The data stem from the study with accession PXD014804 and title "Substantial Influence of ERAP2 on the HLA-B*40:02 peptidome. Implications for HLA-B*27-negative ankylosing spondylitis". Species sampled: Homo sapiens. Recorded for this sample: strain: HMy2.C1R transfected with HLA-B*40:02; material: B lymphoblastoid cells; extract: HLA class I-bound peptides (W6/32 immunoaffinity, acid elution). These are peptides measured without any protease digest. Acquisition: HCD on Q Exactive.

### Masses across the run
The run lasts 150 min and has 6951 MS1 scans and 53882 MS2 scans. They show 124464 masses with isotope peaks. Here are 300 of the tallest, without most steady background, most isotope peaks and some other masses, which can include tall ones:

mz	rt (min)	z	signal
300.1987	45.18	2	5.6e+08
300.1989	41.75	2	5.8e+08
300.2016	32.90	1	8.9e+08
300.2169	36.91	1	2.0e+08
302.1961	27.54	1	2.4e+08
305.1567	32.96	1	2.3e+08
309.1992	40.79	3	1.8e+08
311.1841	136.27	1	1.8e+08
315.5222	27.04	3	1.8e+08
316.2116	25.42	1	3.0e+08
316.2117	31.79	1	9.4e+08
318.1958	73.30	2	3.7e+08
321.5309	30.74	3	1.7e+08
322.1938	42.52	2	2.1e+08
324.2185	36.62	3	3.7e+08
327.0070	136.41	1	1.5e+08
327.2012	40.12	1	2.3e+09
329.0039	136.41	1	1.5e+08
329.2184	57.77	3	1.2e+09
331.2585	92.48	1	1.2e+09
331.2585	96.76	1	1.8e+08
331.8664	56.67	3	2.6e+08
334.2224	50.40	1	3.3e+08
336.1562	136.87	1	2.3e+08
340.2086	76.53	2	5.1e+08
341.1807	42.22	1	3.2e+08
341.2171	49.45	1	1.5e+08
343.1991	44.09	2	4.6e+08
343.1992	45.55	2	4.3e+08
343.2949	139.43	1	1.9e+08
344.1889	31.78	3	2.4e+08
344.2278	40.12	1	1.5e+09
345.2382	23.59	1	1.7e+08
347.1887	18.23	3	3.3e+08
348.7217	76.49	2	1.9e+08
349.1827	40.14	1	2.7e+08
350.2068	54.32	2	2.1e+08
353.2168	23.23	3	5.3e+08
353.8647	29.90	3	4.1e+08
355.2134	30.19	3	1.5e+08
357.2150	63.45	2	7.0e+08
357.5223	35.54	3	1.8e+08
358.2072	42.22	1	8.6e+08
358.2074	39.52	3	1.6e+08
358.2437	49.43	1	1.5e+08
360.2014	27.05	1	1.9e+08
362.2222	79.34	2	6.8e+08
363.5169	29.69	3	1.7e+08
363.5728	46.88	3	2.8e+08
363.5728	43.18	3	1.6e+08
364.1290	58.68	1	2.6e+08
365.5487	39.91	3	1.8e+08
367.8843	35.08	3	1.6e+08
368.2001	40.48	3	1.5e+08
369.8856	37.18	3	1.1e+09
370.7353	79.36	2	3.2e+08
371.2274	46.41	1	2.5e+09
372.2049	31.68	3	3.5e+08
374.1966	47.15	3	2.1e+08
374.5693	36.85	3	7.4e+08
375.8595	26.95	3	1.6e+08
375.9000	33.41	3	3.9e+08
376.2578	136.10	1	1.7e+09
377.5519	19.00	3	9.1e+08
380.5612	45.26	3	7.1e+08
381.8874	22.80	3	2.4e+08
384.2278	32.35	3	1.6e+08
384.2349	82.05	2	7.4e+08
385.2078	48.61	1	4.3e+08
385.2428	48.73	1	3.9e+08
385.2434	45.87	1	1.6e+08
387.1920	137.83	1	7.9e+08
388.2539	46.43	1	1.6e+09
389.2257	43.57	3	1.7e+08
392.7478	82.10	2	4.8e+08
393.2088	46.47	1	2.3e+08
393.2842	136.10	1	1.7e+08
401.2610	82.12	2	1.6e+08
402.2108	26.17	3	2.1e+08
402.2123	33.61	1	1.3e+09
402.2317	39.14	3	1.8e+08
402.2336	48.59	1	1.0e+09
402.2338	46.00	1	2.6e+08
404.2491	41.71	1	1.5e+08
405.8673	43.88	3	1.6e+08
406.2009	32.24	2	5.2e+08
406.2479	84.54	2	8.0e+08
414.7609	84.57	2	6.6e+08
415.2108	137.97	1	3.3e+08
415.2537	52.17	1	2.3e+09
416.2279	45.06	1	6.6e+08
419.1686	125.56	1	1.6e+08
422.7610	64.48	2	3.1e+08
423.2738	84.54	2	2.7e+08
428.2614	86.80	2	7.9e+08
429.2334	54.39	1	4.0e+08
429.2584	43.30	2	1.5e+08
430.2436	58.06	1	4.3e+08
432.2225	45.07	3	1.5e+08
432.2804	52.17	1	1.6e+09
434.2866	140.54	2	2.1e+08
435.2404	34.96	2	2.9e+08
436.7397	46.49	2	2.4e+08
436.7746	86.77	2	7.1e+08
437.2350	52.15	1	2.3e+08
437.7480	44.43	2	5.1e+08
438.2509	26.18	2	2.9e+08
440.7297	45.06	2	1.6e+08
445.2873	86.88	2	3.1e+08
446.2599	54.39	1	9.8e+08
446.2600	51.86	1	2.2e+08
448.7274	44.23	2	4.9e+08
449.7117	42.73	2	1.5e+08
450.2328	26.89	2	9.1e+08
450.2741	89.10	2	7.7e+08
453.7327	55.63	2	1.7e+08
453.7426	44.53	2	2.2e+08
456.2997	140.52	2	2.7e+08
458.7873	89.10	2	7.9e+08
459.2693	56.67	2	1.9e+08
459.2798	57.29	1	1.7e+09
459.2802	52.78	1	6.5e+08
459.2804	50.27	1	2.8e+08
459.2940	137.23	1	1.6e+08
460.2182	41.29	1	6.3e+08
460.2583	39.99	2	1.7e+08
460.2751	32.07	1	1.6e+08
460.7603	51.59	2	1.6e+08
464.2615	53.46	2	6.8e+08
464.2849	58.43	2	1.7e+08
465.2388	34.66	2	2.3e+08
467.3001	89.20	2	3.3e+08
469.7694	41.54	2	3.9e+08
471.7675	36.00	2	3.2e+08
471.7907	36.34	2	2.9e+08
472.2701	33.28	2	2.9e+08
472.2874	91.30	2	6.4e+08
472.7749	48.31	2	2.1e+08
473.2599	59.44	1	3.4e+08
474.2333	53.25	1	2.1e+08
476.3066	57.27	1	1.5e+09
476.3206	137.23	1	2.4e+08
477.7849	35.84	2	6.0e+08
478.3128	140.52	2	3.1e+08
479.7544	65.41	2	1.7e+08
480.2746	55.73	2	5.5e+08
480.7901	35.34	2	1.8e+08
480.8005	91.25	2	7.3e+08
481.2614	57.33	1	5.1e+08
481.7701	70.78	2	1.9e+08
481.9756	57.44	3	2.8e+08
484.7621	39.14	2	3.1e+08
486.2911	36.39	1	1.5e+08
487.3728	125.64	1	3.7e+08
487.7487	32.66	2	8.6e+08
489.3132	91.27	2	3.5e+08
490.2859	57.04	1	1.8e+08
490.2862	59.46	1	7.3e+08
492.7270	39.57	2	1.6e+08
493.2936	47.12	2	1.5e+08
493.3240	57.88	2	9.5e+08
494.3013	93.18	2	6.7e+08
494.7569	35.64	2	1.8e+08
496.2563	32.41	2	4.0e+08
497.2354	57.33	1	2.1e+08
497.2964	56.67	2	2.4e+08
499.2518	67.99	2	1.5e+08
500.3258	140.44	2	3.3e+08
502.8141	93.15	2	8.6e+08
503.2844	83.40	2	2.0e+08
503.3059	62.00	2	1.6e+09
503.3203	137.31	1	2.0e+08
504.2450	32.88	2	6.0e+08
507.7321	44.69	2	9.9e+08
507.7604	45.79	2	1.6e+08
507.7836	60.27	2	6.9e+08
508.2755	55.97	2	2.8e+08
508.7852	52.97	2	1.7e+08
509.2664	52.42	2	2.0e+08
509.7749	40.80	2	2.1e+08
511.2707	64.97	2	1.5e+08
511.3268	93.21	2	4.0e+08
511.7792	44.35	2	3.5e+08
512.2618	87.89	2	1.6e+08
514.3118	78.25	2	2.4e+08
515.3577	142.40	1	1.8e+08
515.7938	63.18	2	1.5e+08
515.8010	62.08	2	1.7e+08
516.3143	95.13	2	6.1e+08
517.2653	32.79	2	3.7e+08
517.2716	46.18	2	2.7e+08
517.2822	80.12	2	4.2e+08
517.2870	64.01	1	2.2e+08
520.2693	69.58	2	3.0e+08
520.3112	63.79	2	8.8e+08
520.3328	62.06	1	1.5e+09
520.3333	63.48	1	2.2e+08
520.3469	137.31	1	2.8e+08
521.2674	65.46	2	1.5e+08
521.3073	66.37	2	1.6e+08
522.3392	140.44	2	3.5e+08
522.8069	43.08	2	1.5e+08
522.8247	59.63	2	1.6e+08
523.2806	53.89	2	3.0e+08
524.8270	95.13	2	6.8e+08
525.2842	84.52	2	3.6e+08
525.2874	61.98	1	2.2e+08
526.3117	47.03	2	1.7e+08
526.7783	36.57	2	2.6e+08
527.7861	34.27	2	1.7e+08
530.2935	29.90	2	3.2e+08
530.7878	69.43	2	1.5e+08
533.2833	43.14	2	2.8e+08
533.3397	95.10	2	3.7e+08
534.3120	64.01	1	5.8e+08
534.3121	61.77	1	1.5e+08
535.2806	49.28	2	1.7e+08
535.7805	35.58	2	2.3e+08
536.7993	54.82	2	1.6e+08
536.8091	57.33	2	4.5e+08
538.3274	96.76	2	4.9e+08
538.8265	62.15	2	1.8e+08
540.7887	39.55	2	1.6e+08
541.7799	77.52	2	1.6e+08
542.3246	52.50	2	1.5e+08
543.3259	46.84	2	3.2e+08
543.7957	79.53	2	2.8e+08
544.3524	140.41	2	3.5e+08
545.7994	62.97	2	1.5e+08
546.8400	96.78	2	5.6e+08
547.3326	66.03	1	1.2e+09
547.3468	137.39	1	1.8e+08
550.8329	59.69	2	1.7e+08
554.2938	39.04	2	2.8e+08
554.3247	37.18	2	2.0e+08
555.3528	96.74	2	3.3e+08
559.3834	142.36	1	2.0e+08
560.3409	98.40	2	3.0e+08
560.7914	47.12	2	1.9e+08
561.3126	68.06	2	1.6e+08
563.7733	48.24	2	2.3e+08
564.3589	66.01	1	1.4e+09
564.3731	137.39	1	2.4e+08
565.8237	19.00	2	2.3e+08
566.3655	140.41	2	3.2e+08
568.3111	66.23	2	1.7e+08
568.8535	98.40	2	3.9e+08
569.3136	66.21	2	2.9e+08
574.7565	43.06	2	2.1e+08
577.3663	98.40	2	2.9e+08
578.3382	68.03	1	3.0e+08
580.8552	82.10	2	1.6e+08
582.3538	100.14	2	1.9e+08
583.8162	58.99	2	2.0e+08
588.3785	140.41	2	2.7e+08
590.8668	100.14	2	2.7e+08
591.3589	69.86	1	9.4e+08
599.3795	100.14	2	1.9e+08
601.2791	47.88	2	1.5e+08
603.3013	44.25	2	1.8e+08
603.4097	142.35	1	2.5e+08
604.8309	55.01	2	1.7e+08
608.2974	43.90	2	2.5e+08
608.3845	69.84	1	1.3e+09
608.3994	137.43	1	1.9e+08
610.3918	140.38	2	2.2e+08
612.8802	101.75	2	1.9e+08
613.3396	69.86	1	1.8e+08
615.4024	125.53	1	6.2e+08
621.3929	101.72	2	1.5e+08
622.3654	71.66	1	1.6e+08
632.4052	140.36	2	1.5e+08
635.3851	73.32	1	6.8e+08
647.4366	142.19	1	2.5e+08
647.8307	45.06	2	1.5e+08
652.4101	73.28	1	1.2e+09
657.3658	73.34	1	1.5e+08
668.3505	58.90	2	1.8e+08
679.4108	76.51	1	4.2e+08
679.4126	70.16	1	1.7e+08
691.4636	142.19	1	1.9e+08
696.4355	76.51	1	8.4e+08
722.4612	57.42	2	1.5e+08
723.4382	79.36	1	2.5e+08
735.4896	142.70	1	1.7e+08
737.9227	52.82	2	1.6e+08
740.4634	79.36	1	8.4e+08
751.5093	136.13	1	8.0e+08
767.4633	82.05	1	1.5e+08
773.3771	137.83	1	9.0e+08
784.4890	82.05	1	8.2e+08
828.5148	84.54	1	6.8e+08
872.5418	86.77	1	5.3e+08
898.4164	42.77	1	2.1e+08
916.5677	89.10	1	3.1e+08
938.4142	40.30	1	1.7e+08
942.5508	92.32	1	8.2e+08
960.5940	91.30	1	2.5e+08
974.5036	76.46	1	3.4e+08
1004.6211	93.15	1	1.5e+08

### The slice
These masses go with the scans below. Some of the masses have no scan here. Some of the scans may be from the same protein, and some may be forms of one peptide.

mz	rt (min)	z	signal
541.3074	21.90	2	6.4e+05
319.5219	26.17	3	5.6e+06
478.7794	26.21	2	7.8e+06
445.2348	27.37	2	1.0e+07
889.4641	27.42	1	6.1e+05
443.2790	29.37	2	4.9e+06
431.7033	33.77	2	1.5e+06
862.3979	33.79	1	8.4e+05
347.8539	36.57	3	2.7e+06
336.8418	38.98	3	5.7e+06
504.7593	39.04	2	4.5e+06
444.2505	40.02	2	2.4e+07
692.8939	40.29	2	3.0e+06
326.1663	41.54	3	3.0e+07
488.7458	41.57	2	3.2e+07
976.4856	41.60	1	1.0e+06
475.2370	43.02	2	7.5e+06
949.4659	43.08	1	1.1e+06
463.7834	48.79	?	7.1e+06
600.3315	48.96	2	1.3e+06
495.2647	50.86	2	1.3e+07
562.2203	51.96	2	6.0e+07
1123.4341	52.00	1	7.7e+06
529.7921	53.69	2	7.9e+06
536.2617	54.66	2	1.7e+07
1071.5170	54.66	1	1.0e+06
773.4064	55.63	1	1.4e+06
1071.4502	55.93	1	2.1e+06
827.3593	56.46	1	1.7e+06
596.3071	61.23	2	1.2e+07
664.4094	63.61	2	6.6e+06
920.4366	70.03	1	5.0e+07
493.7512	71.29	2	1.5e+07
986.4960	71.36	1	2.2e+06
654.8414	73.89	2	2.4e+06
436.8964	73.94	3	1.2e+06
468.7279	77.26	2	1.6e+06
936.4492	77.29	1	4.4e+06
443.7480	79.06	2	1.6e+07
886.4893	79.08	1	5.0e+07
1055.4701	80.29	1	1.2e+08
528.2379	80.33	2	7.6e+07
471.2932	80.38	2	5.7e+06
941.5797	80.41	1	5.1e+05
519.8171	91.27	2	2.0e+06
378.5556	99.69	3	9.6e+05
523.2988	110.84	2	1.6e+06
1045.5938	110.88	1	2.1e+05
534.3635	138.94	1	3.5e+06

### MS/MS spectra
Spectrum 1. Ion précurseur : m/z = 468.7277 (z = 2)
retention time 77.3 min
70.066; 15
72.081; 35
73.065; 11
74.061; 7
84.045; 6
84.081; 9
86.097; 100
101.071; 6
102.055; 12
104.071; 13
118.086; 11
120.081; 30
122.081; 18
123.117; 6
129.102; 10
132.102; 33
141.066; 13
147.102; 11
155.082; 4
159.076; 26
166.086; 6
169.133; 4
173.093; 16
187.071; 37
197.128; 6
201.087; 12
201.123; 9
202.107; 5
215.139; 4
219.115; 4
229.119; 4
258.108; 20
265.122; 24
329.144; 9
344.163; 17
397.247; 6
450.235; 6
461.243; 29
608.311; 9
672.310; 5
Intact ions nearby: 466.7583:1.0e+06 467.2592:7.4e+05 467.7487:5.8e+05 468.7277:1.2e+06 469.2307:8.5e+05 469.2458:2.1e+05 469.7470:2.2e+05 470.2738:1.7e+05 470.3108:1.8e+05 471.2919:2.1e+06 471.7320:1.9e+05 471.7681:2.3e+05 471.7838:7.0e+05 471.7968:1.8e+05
Candidate: GEAAFPVM[Oxidation]V - 99%
Peak annotations: immonium P (70.066); immonium V (72.081); immonium E-H2O (84.045); immonium E (102.055); y1 (118.086); immonium F (120.081); a2 (159.076); int(PV-CO) (169.133); int(EA-CO) (173.093); b2 (187.071); int(PV) (197.128); int(EA) (201.087); y2-CH4SO (201.123); b3 (258.108); y2 (265.122); b4 (329.144); int(PVM[Oxidation]) (344.163); y4-CH4SO (397.247); y4 (461.243); y5 (608.311)

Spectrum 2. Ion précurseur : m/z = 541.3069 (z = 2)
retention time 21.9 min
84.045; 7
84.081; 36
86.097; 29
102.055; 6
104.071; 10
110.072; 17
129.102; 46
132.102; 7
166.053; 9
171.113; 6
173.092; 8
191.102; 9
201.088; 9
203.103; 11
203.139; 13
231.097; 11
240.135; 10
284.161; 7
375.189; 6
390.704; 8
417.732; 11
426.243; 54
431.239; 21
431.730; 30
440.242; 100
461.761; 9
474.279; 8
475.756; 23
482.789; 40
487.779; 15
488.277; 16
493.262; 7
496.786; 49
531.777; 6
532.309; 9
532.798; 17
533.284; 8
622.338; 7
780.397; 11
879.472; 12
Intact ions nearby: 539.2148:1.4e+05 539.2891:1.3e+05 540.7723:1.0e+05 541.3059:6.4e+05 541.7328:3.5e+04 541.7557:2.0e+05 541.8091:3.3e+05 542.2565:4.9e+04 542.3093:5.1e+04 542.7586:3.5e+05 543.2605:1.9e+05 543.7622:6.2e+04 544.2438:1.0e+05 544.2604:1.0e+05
Candidate: KEKEQHVAL - 90%
Peak annotations: immonium E-H2O (84.045); immonium K-NH3 (84.081); immonium L/I (86.097); immonium E (102.055); immonium H (110.072); y1 (132.102); int(VA) (171.113); y2 (203.139); b2-H2O (240.135); b6++ (390.704); b7-H2O++ (431.239); b7-NH3++ (431.730); b7++ (440.242); b8++ (475.756); p-NH3++ (532.798); b6 (780.397); b7 (879.472)

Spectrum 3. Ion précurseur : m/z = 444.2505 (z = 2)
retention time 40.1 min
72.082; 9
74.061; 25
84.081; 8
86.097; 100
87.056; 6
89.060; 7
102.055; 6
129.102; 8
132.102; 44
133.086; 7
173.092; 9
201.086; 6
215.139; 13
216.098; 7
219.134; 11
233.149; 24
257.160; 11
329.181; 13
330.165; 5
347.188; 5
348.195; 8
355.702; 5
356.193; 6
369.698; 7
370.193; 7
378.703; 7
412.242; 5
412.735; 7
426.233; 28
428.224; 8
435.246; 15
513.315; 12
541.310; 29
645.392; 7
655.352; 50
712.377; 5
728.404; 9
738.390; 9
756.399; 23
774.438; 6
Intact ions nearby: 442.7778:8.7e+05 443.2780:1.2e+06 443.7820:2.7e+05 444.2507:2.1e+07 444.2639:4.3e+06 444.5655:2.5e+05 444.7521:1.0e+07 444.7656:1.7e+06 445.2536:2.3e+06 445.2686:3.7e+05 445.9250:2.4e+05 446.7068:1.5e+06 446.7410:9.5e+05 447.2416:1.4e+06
Candidate: AERAINTL - 99%
Peak annotations: immonium T (74.061); immonium L/I (86.097); immonium N (87.056); immonium E (102.055); y1 (132.102); a2 (173.092); b2 (201.086); y2-H2O (215.139); int(NT) (216.098); y2 (233.149); y3-H2O (329.181); y3-NH3 (330.165); y3 (347.188); b7-H2O++ (369.698); b7-NH3++ (370.193); b7++ (378.703); b4 (428.224); p-H2O++ (435.246); a5 (513.315); b5 (541.310); b6 (655.352); a7 (728.404); b7-H2O (738.390); b7 (756.399)

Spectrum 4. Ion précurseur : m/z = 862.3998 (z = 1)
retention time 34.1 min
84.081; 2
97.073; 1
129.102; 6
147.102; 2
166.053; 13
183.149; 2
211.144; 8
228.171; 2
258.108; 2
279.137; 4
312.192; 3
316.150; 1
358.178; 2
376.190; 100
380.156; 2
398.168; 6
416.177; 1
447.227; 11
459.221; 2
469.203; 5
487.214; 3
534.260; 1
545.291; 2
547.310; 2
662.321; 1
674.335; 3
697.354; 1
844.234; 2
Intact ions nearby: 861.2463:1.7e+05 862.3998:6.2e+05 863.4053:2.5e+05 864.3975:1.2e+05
Candidate: AEGASAPLM[Oxidation] - 99%
Peak annotations: y1 (166.053); int(PL-CO) (183.149); int(PL) (211.144); b3 (258.108); y2 (279.137); y3-CH4SO (312.192); y3-H2O (358.178); y3 (376.190); b5-H2O (398.168); b5 (416.177); y4 (447.227); a6 (459.221); b6-H2O (469.203); b6 (487.214); y5 (534.260); y7 (662.321); b8 (697.354)

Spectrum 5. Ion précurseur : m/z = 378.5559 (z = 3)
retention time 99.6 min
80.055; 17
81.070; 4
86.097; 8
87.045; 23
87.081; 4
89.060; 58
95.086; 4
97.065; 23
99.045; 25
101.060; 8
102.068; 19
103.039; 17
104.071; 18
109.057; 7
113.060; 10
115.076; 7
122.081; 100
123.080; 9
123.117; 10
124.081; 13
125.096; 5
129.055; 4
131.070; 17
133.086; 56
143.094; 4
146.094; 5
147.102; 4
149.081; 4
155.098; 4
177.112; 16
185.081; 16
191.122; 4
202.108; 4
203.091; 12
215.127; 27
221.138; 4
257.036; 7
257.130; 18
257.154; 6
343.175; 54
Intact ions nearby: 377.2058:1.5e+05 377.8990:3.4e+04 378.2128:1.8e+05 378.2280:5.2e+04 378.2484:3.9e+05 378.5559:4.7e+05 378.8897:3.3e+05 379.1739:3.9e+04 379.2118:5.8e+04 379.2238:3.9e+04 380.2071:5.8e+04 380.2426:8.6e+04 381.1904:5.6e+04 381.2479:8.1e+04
Candidate: none found

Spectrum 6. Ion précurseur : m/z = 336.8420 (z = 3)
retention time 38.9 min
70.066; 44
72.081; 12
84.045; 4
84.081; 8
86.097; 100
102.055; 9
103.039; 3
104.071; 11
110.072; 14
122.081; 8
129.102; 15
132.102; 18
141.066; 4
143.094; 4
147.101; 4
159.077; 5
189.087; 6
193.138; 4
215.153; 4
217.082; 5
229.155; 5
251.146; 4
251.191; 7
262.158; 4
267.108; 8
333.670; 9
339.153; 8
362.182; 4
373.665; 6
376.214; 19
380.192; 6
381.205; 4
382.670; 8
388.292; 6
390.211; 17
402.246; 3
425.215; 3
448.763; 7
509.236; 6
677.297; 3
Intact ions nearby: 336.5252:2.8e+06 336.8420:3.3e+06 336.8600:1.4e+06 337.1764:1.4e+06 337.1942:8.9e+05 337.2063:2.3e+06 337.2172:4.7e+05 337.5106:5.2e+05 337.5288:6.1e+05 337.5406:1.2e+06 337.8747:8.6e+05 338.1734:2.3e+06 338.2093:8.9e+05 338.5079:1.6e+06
Candidate: SESHVHSLL - 99%
Peak annotations: immonium V (72.081); immonium E-H2O (84.045); immonium L/I (86.097); immonium E (102.055); immonium H (110.072); y1 (132.102); a2 (189.087); b2 (217.082); b6++ (339.153); b7-H2O++ (373.665); b7++ (382.670); b6 (677.297)

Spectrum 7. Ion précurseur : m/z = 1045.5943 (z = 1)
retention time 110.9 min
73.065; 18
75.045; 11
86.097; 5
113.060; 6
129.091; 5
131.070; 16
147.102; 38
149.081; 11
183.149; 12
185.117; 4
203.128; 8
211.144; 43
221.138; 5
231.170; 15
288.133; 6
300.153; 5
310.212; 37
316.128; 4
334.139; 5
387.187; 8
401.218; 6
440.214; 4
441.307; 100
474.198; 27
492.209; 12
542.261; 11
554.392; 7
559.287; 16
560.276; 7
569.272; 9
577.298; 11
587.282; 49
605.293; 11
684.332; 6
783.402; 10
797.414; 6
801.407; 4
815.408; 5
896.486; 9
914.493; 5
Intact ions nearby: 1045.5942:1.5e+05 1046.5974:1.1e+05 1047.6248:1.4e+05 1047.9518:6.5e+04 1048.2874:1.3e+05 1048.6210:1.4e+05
Candidate: GEFGTIPLVL - 99%
Peak annotations: immonium L/I (86.097); int(IP-CO) (183.149); int(IP) (211.144); y2 (231.170); int(PLV) (310.212); b3 (334.139); y4 (441.307); b5-H2O (474.198); b5 (492.209); y5 (554.392); a6 (577.298); b6-H2O (587.282); b6 (605.293); b7-H2O (684.332); b8-H2O (797.414); b9-H2O (896.486); b9 (914.493)

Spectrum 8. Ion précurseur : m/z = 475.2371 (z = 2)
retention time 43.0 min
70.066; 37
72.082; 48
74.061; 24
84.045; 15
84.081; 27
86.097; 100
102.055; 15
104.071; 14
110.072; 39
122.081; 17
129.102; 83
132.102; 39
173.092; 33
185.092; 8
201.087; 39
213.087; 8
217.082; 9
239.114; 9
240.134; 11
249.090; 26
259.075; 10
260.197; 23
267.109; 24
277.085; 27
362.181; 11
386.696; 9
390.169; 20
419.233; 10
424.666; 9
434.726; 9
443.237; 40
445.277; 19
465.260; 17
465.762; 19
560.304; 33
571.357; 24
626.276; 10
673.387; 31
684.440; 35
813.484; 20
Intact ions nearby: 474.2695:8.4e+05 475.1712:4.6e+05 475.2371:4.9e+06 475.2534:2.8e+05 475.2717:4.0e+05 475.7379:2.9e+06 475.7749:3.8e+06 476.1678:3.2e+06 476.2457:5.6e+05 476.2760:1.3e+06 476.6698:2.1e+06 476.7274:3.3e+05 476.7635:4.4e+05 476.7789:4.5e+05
Candidate: M[Oxidation]EIDGQKL - 99%
Peak annotations: immonium E-H2O (84.045); immonium K-NH3 (84.081); immonium L/I (86.097); immonium E (102.055); y1 (132.102); b2-CH4SO (213.087); a2 (249.090); b2-H2O (259.075); y2 (260.197); b2 (277.085); b3 (390.169); p-CH4SO++ (443.237); y4 (445.277); y5 (560.304); b6-CH4SO (626.276); y6 (673.387)

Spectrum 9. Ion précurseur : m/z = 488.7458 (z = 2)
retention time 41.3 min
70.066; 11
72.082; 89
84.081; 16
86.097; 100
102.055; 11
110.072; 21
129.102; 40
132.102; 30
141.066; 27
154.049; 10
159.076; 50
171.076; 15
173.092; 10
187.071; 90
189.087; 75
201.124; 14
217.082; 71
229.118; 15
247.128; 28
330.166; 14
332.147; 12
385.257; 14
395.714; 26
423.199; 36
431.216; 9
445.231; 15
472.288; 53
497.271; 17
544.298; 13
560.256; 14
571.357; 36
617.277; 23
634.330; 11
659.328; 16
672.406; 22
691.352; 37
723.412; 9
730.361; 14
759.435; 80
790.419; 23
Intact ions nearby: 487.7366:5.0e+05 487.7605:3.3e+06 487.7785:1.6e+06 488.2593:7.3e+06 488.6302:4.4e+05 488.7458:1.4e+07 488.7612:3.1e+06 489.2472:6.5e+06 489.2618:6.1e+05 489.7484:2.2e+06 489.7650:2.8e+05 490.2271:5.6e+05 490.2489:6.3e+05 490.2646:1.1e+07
Candidate: GEVGHHIDL - 99%
Peak annotations: immonium V (72.082); immonium L/I (86.097); immonium E (102.055); immonium H (110.072); y1 (132.102); a2 (159.076); b2 (187.071); y2-H2O (229.118); y2 (247.128); int(GHH) (332.147); y7++ (395.714); b8++ (423.199); int(VGHH) (431.216); int(GHHI) (445.231); y4 (497.271); b6 (617.277); y5 (634.330); y6 (691.352); b7 (730.361); y7 (790.419)

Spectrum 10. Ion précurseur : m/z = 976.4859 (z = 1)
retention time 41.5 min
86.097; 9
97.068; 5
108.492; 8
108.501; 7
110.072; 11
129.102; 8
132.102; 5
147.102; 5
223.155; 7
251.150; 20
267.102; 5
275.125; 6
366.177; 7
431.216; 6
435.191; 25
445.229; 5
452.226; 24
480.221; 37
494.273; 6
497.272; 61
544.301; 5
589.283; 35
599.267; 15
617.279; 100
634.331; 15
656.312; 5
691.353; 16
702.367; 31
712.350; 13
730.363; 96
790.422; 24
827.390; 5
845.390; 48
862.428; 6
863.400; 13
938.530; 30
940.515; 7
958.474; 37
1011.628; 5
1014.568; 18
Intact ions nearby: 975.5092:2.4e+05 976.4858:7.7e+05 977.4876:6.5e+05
Same neutral mass as scan 9, in a different charge state and at about the same time. Shared peaks include that scan's b6, b7, y1, y4, y5, y6 and y7.
Candidate: GEVGHHIDL - 99%
Peak annotations: immonium L/I (86.097); immonium H (110.072); y1 (132.102); int(HI-CO) (223.155); int(HI) (251.150); int(HH) (275.125); int(HID) (366.177); int(VGHH) (431.216); int(GHHI) (445.229); a5 (452.226); b5 (480.221); y4 (497.272); a6 (589.283); b6-H2O (599.267); b6 (617.279); y5 (634.331); y6 (691.353); a7 (702.367); b7-H2O (712.350); b7 (730.363); y7 (790.422); b8 (845.390); p-H2O (958.474)

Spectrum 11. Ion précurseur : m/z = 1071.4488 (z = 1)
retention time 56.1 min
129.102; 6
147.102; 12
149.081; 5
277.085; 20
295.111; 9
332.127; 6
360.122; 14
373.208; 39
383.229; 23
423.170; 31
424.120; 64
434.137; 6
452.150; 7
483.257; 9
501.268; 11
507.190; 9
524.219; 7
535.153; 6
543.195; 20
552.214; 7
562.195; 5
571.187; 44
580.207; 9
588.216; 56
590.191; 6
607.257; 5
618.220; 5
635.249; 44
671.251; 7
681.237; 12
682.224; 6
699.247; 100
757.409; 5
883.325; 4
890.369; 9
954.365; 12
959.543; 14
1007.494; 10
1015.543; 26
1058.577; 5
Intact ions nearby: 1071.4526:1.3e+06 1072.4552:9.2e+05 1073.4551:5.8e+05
Candidate: M[Oxidation]EMYQPSAV - 98%
Peak annotations: b2 (277.085); y4 (373.208); int(MYQ) (423.170); y5-H2O (483.257); y5 (501.268); b4-CH4SO (507.190); a4 (543.195); int(EMYQ) (552.214); b4 (571.187); b5-CH4SO (635.249); a5 (671.251); b5-H2O (681.237); b5-NH3 (682.224); b5 (699.247); b7 (883.325); b8-CH4SO (890.369); b8 (954.365)

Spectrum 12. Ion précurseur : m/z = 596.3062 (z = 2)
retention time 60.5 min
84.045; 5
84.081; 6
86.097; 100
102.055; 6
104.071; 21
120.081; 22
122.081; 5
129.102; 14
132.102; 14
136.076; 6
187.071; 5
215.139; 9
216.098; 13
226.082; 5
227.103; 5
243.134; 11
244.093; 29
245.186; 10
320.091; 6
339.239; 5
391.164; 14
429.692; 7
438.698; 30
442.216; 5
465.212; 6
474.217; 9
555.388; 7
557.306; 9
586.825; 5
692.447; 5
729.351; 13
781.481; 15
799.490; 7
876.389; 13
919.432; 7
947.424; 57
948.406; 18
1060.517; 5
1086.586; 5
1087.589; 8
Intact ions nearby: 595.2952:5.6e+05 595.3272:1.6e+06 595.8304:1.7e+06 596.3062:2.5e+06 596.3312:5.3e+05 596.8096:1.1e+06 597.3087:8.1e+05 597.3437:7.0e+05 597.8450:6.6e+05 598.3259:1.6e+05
Candidate: REGTIGDM[Oxidation]AIL - 99%
Peak annotations: immonium E-H2O (84.045); immonium L/I (86.097); immonium E (102.055); y1 (132.102); int(EG) (187.071); int(TI) (215.139); y2 (245.186); int(GDM[Oxidation]) (320.091); b8-H2O++ (429.692); b8++ (438.698); b9-H2O++ (465.212); b9++ (474.217); b5 (557.306); b7 (729.351); b8 (876.389); a9 (919.432); b9 (947.424); b10 (1060.517)

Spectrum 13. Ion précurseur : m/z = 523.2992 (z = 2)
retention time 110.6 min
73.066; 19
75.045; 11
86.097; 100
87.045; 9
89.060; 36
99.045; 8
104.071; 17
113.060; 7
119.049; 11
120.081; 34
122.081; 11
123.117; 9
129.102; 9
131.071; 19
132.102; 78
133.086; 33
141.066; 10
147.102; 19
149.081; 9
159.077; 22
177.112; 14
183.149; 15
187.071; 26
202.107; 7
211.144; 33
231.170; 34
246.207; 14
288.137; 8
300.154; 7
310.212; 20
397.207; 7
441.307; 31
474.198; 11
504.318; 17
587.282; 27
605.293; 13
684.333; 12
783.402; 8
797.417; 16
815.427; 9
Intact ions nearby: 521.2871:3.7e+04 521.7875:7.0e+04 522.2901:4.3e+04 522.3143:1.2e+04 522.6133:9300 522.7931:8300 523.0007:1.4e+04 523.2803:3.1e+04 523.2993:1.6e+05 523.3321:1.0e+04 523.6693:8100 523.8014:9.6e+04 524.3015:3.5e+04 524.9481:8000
The same neutral mass as scan 7, at another charge and at about the same time. Shared peaks include scan 7's b6, y2 and y4.
Candidate: GEFGTIPLVL - 90%
Peak annotations: immonium L/I (86.097); immonium F (120.081); y1 (132.102); a2 (159.077); int(IP-CO) (183.149); b2 (187.071); int(IP) (211.144); y2 (231.170); int(PLV) (310.212); y4 (441.307); b5-H2O (474.198); b6-H2O (587.282); b6 (605.293); b7-H2O (684.333); b8-H2O (797.417); b8 (815.427)

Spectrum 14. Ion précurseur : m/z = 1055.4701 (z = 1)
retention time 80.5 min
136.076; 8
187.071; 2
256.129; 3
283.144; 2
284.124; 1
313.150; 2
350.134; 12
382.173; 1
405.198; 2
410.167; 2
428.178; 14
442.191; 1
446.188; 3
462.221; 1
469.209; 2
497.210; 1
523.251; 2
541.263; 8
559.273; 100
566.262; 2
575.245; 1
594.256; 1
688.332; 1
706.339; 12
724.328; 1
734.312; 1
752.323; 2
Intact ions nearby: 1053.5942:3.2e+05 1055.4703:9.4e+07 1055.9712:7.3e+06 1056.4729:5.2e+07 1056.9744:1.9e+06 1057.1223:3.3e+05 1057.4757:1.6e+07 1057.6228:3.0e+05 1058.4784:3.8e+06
Candidate: GEYFPGTGDL - 99%
Peak annotations: immonium Y (136.076); b2 (187.071); int(PGT) (256.129); int(PGTG) (313.150); b3 (350.134); y4 (405.198); int(PGTGD) (428.178); y5 (462.221); y6-H2O (541.263); y6 (559.273); a5 (566.262); b5 (594.256); y7-H2O (688.332); y7 (706.339); a7 (724.328); b7-H2O (734.312); b7 (752.323)

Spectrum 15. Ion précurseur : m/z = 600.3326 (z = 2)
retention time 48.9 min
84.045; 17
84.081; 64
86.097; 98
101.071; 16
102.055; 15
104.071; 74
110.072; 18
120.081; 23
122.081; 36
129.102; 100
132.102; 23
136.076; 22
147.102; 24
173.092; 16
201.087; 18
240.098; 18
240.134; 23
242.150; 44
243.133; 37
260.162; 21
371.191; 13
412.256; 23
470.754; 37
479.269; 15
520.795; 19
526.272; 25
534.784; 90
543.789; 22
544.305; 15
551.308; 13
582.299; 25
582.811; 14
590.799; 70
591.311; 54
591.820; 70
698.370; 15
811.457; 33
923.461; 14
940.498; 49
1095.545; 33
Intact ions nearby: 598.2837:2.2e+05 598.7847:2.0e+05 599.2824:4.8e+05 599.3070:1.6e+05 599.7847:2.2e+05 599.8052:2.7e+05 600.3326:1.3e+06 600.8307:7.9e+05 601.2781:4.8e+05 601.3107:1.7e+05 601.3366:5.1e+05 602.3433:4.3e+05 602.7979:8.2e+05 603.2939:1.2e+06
Candidate: KERHFLEQL - 99%
Peak annotations: immonium E-H2O (84.045); immonium K-NH3 (84.081); immonium L/I (86.097); immonium Q (101.071); immonium E (102.055); immonium H (110.072); immonium F (120.081); y1 (132.102); b2-H2O (240.134); y2-H2O (242.150); y2-NH3 (243.133); y2 (260.162); y3-H2O (371.191); b7++ (470.754); b8-NH3++ (526.272); b8++ (534.784); b4 (551.308); p-NH3++ (591.820); b5 (698.370); b6 (811.457); b7-NH3 (923.461); b7 (940.498)

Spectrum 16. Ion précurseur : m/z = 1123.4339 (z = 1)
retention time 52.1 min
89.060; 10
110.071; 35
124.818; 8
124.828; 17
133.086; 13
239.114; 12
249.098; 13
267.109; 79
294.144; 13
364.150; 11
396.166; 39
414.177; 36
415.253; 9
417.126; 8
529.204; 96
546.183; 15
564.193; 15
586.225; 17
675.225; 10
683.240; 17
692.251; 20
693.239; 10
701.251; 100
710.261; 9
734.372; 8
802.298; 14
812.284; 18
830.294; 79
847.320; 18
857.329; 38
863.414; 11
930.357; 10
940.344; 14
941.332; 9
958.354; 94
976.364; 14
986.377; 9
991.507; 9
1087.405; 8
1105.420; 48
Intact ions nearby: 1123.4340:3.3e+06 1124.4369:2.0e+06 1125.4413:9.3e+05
Candidate: HEFDGDEQF - 99%
Peak annotations: immonium H (110.071); a2 (239.114); b2 (267.109); y2 (294.144); b3 (414.177); int(DGDE) (417.126); b4 (529.204); b5 (586.225); b6-H2O (683.240); y6-H2O (692.251); y6-NH3 (693.239); b6 (701.251); y6 (710.261); a7 (802.298); b7-H2O (812.284); b7 (830.294); y7 (857.329); a8 (930.357); b8-H2O (940.344); b8-NH3 (941.332); b8 (958.354); y8 (986.377); p-H2O (1105.420)

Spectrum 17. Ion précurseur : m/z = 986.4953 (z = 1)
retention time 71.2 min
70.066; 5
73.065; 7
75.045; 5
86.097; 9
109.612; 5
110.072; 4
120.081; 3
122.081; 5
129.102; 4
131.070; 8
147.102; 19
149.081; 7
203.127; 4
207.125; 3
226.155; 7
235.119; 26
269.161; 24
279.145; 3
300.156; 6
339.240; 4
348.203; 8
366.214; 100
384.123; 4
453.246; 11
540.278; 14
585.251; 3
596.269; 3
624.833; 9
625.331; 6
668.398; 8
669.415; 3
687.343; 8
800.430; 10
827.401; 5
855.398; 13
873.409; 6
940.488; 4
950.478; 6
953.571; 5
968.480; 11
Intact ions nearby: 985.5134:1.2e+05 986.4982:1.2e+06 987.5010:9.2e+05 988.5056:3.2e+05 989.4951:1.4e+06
Candidate: GELFSSPHL - 99%
Peak annotations: immonium P (70.066); immonium L/I (86.097); immonium H (110.072); immonium F (120.081); int(PH-CO) (207.125); int(PH) (235.119); y2 (269.161); b3 (300.156); y3-H2O (348.203); y3 (366.214); y4 (453.246); y5 (540.278); y6 (687.343); y7 (800.430); a8 (827.401); b8 (855.398); p-H2O (968.480)

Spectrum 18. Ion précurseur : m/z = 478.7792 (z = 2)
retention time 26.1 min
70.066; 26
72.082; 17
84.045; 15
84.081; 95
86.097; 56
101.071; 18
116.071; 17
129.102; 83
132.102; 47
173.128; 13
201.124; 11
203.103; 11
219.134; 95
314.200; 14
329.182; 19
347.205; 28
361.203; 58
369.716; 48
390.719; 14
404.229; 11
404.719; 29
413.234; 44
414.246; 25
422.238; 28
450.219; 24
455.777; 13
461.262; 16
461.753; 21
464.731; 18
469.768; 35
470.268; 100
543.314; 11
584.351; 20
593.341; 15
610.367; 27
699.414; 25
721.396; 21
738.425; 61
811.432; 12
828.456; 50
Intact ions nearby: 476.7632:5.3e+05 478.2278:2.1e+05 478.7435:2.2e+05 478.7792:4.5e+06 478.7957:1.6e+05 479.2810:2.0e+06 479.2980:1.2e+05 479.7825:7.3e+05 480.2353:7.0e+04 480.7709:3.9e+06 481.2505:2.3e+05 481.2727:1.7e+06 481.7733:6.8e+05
Candidate: KERPVQSL - 99%
Peak annotations: immonium P (70.066); immonium V (72.082); immonium E-H2O (84.045); immonium K-NH3 (84.081); immonium L/I (86.097); immonium Q (101.071); y1 (132.102); y2-H2O (201.124); y2 (219.134); y3-H2O (329.182); b6-NH3++ (361.203); b6++ (369.716); b7-H2O++ (404.229); b7-NH3++ (404.719); b7++ (413.234); b3 (414.246); p-NH3++ (470.268); y5 (543.314); b5-NH3 (593.341); b5 (610.367); y6 (699.414); b6-NH3 (721.396); b6 (738.425); y7-NH3 (811.432); y7 (828.456)

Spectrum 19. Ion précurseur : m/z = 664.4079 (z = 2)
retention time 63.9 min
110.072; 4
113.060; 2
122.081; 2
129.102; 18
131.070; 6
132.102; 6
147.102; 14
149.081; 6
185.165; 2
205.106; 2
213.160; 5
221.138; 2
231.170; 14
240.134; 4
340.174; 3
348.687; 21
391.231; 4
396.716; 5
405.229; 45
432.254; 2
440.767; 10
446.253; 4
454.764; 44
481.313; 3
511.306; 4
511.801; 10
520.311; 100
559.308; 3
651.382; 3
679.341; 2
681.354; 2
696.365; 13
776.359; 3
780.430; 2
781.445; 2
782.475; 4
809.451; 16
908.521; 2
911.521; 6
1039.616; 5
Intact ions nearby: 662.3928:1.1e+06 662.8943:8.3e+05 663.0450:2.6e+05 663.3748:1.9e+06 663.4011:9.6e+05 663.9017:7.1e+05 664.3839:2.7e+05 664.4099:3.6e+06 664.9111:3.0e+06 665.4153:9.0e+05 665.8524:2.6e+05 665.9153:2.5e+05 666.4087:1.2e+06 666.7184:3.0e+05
Candidate: unidentified

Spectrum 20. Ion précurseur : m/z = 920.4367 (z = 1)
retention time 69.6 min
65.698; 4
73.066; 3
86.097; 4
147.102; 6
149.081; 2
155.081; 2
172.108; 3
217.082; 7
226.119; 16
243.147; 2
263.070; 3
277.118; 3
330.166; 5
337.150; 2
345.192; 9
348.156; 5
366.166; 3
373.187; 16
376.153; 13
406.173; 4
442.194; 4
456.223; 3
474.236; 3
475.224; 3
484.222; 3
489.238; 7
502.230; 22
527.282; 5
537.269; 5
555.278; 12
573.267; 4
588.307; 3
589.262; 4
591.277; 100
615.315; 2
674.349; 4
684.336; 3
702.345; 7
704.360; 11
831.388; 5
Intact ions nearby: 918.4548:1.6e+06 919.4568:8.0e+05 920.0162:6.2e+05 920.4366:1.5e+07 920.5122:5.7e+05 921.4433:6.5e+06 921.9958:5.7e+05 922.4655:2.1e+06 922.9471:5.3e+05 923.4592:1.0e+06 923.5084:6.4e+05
Candidate: SELPGAFEA - 99%
Peak annotations: immonium L/I (86.097); int(PG) (155.081); b2 (217.082); int(PGA) (226.119); int(FE) (277.118); b3 (330.166); y3-H2O (348.156); y3 (366.166); int(PGAF) (373.187); int(PGAFE) (502.230); a6 (527.282); b6-H2O (537.269); b6 (555.278); y6-H2O (573.267); y6 (591.277); a7 (674.349); b7-H2O (684.336); b7 (702.345); y7 (704.360); b8 (831.388)

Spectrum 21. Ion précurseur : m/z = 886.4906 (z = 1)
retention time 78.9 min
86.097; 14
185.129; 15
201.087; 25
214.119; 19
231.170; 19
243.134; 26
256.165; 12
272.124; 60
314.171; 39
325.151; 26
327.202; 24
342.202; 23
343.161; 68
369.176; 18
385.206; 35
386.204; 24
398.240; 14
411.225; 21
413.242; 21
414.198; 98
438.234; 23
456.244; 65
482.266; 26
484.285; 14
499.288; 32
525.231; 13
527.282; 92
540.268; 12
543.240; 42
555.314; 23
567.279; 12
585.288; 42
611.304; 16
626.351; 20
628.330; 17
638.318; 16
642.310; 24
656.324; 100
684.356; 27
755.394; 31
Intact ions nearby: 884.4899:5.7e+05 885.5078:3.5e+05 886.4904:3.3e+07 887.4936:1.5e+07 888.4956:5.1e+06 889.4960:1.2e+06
Candidate: AEAAALEVL - 99%
Peak annotations: immonium L/I (86.097); int(AL) (185.129); b2 (201.087); int(AAA) (214.119); y2 (231.170); int(LE) (243.134); int(AAL) (256.165); b3 (272.124); int(ALE) (314.171); b4-H2O (325.151); int(AAAL) (327.202); y3-H2O (342.202); b4 (343.161); int(AALE) (385.206); a5 (386.204); int(ALEV) (413.242); b5 (414.198); a6 (499.288); b6 (527.282); a7 (628.330); b7-H2O (638.318); b7 (656.324); b8 (755.394)

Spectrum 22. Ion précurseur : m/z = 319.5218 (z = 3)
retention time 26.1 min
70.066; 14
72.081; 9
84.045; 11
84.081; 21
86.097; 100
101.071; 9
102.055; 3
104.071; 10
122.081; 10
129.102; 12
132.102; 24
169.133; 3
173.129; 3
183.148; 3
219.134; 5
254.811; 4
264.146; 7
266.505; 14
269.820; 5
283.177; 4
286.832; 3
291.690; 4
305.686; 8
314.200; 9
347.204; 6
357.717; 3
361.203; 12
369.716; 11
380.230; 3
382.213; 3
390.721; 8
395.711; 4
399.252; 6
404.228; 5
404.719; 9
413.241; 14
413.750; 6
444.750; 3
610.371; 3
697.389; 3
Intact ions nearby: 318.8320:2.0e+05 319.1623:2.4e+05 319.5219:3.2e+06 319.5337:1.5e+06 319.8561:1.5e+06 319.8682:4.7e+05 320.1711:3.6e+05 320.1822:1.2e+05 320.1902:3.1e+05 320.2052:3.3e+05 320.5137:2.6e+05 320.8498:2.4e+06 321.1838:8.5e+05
Same neutral mass as scan 18, at another charge and at about the same time. Shared peaks include scan 18's b5, b6++, y1 and y2.
Candidate: KERPVQSL - 90%
Peak annotations: immonium P (70.066); immonium V (72.081); immonium E-H2O (84.045); immonium K-NH3 (84.081); immonium L/I (86.097); immonium Q (101.071); immonium E (102.055); y1 (132.102); y2 (219.134); b5++ (305.686); b6-NH3++ (361.203); b6++ (369.716); b7-H2O++ (404.228); b7-NH3++ (404.719); b5 (610.371)

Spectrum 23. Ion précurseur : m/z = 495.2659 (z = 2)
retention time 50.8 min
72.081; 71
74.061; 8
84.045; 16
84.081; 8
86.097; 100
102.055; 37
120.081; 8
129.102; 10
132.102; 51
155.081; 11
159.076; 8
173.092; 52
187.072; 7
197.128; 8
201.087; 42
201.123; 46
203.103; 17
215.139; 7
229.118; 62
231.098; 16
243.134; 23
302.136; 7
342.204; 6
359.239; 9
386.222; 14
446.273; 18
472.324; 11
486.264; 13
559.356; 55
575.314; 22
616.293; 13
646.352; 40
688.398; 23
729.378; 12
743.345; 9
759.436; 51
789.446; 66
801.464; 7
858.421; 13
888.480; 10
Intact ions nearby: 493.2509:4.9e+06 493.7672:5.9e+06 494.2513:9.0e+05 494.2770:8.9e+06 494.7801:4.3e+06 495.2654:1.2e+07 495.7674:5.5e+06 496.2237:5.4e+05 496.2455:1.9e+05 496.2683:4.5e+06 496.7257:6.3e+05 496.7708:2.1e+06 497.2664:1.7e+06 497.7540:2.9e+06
Candidate: AETESLRAL - 99%
Peak annotations: immonium T (74.061); immonium E-H2O (84.045); immonium L/I (86.097); immonium E (102.055); y1 (132.102); a2 (173.092); b2 (201.087); int(SL) (201.123); int(ET-CO) (203.103); int(ET) (231.098); b3 (302.136); y3 (359.239); y7-H2O++ (386.222); y4 (472.324); p-H2O++ (486.264); y5 (559.356); y6 (688.398); y7 (789.446)

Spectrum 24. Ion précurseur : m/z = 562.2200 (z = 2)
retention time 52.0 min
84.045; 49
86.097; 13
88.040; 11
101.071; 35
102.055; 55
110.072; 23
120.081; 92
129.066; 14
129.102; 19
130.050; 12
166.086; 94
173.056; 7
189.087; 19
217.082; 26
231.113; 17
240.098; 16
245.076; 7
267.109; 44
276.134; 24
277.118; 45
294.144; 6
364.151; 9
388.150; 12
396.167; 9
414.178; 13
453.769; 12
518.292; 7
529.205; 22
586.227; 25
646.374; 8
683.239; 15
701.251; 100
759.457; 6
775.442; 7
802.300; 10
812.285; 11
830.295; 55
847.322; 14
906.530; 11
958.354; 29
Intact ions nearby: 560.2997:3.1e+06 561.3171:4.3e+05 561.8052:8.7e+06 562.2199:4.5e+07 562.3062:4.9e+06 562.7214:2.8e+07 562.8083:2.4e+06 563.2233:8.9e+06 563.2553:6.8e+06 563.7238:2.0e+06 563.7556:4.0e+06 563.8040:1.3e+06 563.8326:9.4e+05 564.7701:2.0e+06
The same neutral mass as scan 16, in a different charge state and at about the same time. Shared peaks include that scan's b2, b3, b4, b5, b6, b7, b8 and y2.
Candidate: HEFDGDEQF - 99%
Peak annotations: immonium E-H2O (84.045); immonium D (88.040); immonium Q (101.071); immonium E (102.055); immonium H (110.072); immonium F (120.081); y1 (166.086); int(DG) (173.056); int(DE) (245.076); b2 (267.109); y2-H2O (276.134); y2-NH3 (277.118); y2 (294.144); b3-H2O (396.167); b3 (414.178); b4 (529.205); b5 (586.227); b6-H2O (683.239); b6 (701.251); a7 (802.300); b7-H2O (812.285); b7 (830.295); b8 (958.354)
Likely co-fragmented peptide: SEFLKEEKL (2+, m/z 561.81): b2 (217.082); b3 (364.151); y5 (646.374); y6 (759.457); y7 (906.530)

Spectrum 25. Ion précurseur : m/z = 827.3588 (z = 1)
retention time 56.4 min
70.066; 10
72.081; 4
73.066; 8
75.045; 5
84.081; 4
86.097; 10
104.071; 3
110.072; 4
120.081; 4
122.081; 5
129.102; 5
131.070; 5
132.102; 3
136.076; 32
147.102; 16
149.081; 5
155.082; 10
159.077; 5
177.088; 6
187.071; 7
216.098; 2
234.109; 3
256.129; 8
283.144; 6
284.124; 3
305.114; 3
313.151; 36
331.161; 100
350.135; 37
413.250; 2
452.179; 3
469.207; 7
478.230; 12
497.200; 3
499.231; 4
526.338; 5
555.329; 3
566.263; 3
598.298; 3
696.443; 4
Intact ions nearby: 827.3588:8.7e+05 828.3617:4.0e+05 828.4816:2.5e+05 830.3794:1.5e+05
Relative to scan 14, this peptide measures about 228.11 Da lighter. The peaks in common include that scan's b2 and b3. Shifted by that mass: that scan's y4 to 177.088 (y2 here), y5 to 234.109 (y3 here), y6 to 331.161 (y4 here), y7 to 478.230 (y5 here).
Candidate: GEYFPGTG - 99%
Peak annotations: immonium P (70.066); immonium F (120.081); immonium Y (136.076); int(PG) (155.082); a2 (159.077); y2 (177.088); b2 (187.071); y3-H2O (216.098); y3 (234.109); int(PGT) (256.129); y4-H2O (313.151); y4 (331.161); b3 (350.135); a4 (469.207); y5 (478.230); b4 (497.200)

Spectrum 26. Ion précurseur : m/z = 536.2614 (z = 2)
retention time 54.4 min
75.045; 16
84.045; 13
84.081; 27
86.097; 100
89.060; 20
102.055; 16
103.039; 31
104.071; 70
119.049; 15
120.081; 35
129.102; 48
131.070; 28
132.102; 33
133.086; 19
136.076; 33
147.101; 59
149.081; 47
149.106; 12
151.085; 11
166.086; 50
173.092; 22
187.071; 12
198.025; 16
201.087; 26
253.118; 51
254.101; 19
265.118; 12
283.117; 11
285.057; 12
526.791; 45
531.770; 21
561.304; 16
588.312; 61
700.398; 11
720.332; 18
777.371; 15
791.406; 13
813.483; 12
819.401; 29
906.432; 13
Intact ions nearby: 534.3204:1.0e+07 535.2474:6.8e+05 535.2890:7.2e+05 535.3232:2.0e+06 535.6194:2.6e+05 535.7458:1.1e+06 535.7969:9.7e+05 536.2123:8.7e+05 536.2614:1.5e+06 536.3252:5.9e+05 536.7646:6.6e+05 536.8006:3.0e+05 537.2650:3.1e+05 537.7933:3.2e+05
Candidate: TDRVM[Oxidation]TVSF - 90%
Peak annotations: immonium F (120.081); y1 (166.086); y2 (253.118); b6 (720.332); a7 (791.406); b7 (819.401); b8 (906.432)

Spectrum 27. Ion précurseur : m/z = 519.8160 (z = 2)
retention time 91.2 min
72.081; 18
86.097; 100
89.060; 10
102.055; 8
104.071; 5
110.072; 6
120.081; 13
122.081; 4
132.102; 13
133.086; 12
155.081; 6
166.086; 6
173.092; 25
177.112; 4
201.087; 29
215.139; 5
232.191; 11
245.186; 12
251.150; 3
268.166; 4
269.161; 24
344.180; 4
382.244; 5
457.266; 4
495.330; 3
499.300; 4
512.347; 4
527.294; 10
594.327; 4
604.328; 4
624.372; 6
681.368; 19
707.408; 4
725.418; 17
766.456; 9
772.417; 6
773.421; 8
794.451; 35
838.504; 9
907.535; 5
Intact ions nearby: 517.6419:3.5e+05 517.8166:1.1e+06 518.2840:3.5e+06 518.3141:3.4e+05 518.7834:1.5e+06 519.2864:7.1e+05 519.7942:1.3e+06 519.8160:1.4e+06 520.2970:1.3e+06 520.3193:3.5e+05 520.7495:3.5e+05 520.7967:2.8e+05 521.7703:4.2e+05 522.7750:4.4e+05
Candidate: TEIIHSILL - 40%; or ATGIPPGSILL - 30%; or ITEIIHSIL - 10%
More than one sequence is compatible with the scan.
Peak annotations (best match): immonium L/I (86.097); immonium E (102.055); immonium H (110.072); y1 (132.102); y2 (245.186); int(IH) (251.150); b3 (344.180); b4 (457.266); b5 (594.327); b6 (681.368); b7 (794.451); b8 (907.535)

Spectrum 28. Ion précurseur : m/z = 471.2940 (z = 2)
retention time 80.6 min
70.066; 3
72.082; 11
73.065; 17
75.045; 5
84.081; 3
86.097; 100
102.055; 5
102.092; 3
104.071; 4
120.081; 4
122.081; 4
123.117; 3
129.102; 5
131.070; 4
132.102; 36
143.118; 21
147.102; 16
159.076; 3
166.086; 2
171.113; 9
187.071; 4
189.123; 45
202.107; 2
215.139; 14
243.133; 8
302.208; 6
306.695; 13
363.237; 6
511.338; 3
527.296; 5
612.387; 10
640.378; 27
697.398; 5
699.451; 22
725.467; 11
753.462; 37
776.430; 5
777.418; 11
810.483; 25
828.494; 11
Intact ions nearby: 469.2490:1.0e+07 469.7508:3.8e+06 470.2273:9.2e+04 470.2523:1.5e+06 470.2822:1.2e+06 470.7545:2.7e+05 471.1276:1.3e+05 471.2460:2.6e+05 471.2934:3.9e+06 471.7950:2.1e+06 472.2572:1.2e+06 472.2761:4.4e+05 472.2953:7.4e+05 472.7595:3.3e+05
Candidate: LEARGILGL - 98%
Peak annotations: immonium L/I (86.097); immonium E (102.055); y1 (132.102); y2-H2O (171.113); y2 (189.123); a2 (215.139); b2 (243.133); y3 (302.208); b5 (527.296); a6 (612.387); b6 (640.378); y7 (699.451); a7 (725.467); b7 (753.462); b8 (810.483); y8 (828.494)

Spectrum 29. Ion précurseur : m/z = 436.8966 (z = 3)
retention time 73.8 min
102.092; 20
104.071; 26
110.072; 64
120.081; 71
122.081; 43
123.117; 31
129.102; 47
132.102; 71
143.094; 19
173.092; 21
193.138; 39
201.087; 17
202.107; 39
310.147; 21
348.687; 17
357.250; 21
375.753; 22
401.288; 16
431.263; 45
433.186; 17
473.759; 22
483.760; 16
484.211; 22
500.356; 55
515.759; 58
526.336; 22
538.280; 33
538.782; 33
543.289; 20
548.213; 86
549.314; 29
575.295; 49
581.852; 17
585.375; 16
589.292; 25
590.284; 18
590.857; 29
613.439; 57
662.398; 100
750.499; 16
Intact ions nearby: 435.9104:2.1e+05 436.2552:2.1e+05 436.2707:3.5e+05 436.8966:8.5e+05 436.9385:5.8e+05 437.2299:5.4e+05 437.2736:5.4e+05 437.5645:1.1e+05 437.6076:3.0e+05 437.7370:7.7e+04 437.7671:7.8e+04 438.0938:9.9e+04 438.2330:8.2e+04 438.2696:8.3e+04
Candidate: REM[Oxidation]DVIRNFL - 99%
Peak annotations: immonium F (120.081); y1 (132.102); b3 (433.186); b8++ (515.759); b4 (548.213); y4 (549.314); b9++ (589.292); y5 (662.398)
Likely co-fragmented peptide: KESTLHLVLRL (3+, m/z 436.94): y3 (401.288); y4 (500.356); y5 (613.439); y6 (750.499)

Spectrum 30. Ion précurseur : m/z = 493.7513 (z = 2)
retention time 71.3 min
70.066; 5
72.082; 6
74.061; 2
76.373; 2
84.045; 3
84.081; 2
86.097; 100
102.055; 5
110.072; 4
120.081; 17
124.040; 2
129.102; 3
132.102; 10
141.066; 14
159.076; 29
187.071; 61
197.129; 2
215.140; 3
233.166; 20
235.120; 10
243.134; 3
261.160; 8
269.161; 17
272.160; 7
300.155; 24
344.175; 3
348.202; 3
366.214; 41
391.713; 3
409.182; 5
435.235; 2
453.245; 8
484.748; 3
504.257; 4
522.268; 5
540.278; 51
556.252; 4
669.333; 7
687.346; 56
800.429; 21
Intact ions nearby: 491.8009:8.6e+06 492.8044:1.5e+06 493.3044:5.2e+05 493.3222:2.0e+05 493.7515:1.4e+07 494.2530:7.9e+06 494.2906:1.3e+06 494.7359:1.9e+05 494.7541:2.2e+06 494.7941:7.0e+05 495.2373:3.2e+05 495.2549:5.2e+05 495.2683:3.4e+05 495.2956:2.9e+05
The same neutral mass as scan 17, at another charge and at about the same time. The peaks in common include that scan's b3, y2, y3, y4, y5, y6 and y7.
Candidate: GELFSSPHL - 99%
Peak annotations: immonium P (70.066); immonium E-H2O (84.045); immonium L/I (86.097); immonium E (102.055); immonium H (110.072); immonium F (120.081); y1 (132.102); a2 (159.076); b2 (187.071); int(EL-CO) (215.140); int(LF-CO) (233.166); int(PH) (235.120); int(EL) (243.134); int(LF) (261.160); y2 (269.161); a3 (272.160); b3 (300.155); y6++ (344.175); y3-H2O (348.202); y3 (366.214); y7-H2O++ (391.713); int(SSPH) (409.182); y4-H2O (435.235); y4 (453.245); p-H2O++ (484.748); y5-H2O (522.268); y5 (540.278); y6-H2O (669.333); y6 (687.346); y7 (800.429)

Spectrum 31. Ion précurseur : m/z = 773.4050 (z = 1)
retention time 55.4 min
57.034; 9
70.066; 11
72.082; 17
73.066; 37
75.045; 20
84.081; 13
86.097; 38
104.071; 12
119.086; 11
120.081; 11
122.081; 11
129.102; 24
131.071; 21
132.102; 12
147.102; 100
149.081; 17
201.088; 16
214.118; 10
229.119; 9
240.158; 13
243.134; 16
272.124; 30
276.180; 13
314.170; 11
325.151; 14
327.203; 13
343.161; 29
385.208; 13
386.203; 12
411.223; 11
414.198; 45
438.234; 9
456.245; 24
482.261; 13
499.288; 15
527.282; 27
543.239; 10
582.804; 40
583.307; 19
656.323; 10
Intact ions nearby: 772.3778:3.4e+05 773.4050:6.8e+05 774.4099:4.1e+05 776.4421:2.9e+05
Compared with scan 21, the neutral mass is about 113.09 Da lighter. Recurring here: scan 21's b2, b3, b4, b5, b6 and b7.
Candidate: AEAAALEV - 95%
Peak annotations: immonium V (72.082); immonium L/I (86.097); b2 (201.088); int(AAA) (214.118); y2-H2O (229.119); b3 (272.124); int(ALE) (314.170); b4-H2O (325.151); int(AAAL) (327.203); b4 (343.161); int(AALE) (385.208); a5 (386.203); b5 (414.198); a6 (499.288); b6 (527.282); b7 (656.323)

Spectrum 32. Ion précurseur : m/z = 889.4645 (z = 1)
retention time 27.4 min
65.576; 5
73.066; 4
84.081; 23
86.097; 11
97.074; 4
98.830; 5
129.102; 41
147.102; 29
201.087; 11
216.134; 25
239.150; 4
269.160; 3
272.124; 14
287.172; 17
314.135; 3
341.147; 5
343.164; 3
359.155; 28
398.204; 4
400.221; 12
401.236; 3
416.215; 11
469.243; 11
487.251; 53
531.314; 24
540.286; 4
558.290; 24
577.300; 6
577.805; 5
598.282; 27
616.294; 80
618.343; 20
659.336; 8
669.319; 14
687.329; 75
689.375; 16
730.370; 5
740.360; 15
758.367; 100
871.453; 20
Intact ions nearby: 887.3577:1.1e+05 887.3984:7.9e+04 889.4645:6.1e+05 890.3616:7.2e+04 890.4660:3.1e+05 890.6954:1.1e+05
Candidate: AEASKEAAL - 99%
Peak annotations: immonium K-NH3 (84.081); immonium L/I (86.097); b2 (201.087); int(SK) (216.134); int(ASK-H2O) (269.160); b3 (272.124); int(ASK) (287.172); b4-H2O (341.147); b4 (359.155); int(KEAA) (400.221); int(EASK) (416.215); b5-H2O (469.243); b5 (487.251); y5 (531.314); b6-H2O (598.282); b6 (616.294); y6 (618.343); a7 (659.336); b7-H2O (669.319); b7 (687.329); y7 (689.375); a8 (730.370); b8-H2O (740.360); b8 (758.367); p-H2O (871.453)

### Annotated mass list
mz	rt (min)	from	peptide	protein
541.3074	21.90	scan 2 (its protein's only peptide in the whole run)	KEKEQHVAL	CDK13 (rests on one peptide)
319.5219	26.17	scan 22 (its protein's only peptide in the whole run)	KERPVQSL	PPHLN1 (rests on one peptide)
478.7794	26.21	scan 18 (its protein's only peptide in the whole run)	KERPVQSL	PPHLN1 (rests on one peptide)
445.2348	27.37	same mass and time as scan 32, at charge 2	AEASKEAAL	HAUS8
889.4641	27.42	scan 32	AEASKEAAL	HAUS8
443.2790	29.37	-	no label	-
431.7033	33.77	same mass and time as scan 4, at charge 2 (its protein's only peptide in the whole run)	AEGASAPLM[Oxidation]	JUP (rests on one peptide)
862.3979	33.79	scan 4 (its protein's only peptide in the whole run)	AEGASAPLM[Oxidation]	JUP (rests on one peptide)
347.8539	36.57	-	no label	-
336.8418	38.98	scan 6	SESHVHSLL	PPIP5K2 (or a close relative)
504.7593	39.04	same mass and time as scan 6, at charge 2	SESHVHSLL	PPIP5K2 (or a close relative)
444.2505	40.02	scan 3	AERAINTL	ELAVL1
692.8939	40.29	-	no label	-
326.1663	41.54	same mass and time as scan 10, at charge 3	GEVGHHIDL	CAND1
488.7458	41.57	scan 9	GEVGHHIDL	CAND1
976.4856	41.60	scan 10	GEVGHHIDL	CAND1
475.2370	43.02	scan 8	M[Oxidation]EIDGQKL	SMARCB1
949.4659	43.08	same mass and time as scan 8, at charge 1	M[Oxidation]EIDGQKL	SMARCB1
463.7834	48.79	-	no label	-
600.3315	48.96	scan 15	KERHFLEQL	BTAF1
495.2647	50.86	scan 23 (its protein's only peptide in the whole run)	AETESLRAL	BFSP2 (rests on one peptide)
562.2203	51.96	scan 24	HEFDGDEQF	HLA-DQA1
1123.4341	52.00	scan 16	HEFDGDEQF	HLA-DQA1
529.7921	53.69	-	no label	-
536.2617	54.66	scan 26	TDRVM[Oxidation]TVSF	HDAC2 (or a close relative)
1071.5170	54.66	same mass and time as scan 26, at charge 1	TDRVM[Oxidation]TVSF	HDAC2 (or a close relative)
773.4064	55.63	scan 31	AEAAALEV	ZWINT
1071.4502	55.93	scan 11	M[Oxidation]EMYQPSAV	HDAC2
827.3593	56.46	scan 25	GEYFPGTG	HDAC2 (or a close relative)
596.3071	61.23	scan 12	REGTIGDM[Oxidation]AIL	CCT2
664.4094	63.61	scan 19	no label	-
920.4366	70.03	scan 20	SELPGAFEA	CAPNS1
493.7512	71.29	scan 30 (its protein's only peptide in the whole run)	GELFSSPHL	HAUS7 (rests on one peptide)
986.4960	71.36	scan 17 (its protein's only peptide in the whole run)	GELFSSPHL	HAUS7 (rests on one peptide)
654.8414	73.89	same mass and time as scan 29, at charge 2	REM[Oxidation]DVIRNFL	CDC6
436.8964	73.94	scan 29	REM[Oxidation]DVIRNFL	CDC6
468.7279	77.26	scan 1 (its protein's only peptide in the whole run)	GEAAFPVM[Oxidation]V	TCAF2 (rests on one peptide)
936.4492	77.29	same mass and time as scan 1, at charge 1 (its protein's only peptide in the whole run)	GEAAFPVM[Oxidation]V	TCAF2 (rests on one peptide)
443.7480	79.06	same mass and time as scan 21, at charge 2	AEAAALEVL	ZWINT
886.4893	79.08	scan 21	AEAAALEVL	ZWINT
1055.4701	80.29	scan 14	GEYFPGTGDL	HDAC2 (or a close relative)
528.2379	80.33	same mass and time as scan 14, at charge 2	GEYFPGTGDL	HDAC2 (or a close relative)
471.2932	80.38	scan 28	LEARGILGL	CDC6
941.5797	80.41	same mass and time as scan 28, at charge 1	LEARGILGL	CDC6
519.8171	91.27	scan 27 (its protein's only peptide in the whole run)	TEIIHSILL (only a guess)	BPIFB1, if the peptide is right (rests on one peptide)
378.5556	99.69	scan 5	no label	-
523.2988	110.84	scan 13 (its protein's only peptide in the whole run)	GEFGTIPLVL	CNOT6 (rests on one peptide)
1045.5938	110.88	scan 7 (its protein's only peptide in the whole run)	GEFGTIPLVL	CNOT6 (rests on one peptide)
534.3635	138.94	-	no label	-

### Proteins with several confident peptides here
- Scans 11, 14, 25 and 26: 4 peptides of Histone deacetylase 2 (HDAC2, Q92769). These scans cover residues 191-199, 203-212 and 250-258 of its 488 residues. 3 of the peptides could also come from a close relative.
- Scans 21 and 31: 2 peptides of Outer kinetochore KNL1 complex subunit ZWINT (ZWINT, O95229). These scans cover residues 8-16 of its 277 residues.
- Scans 28 and 29: 2 peptides of Cell division control protein 6 homolog (CDC6, Q99741). These scans cover residues 177-186 and 513-521 of its 560 residues.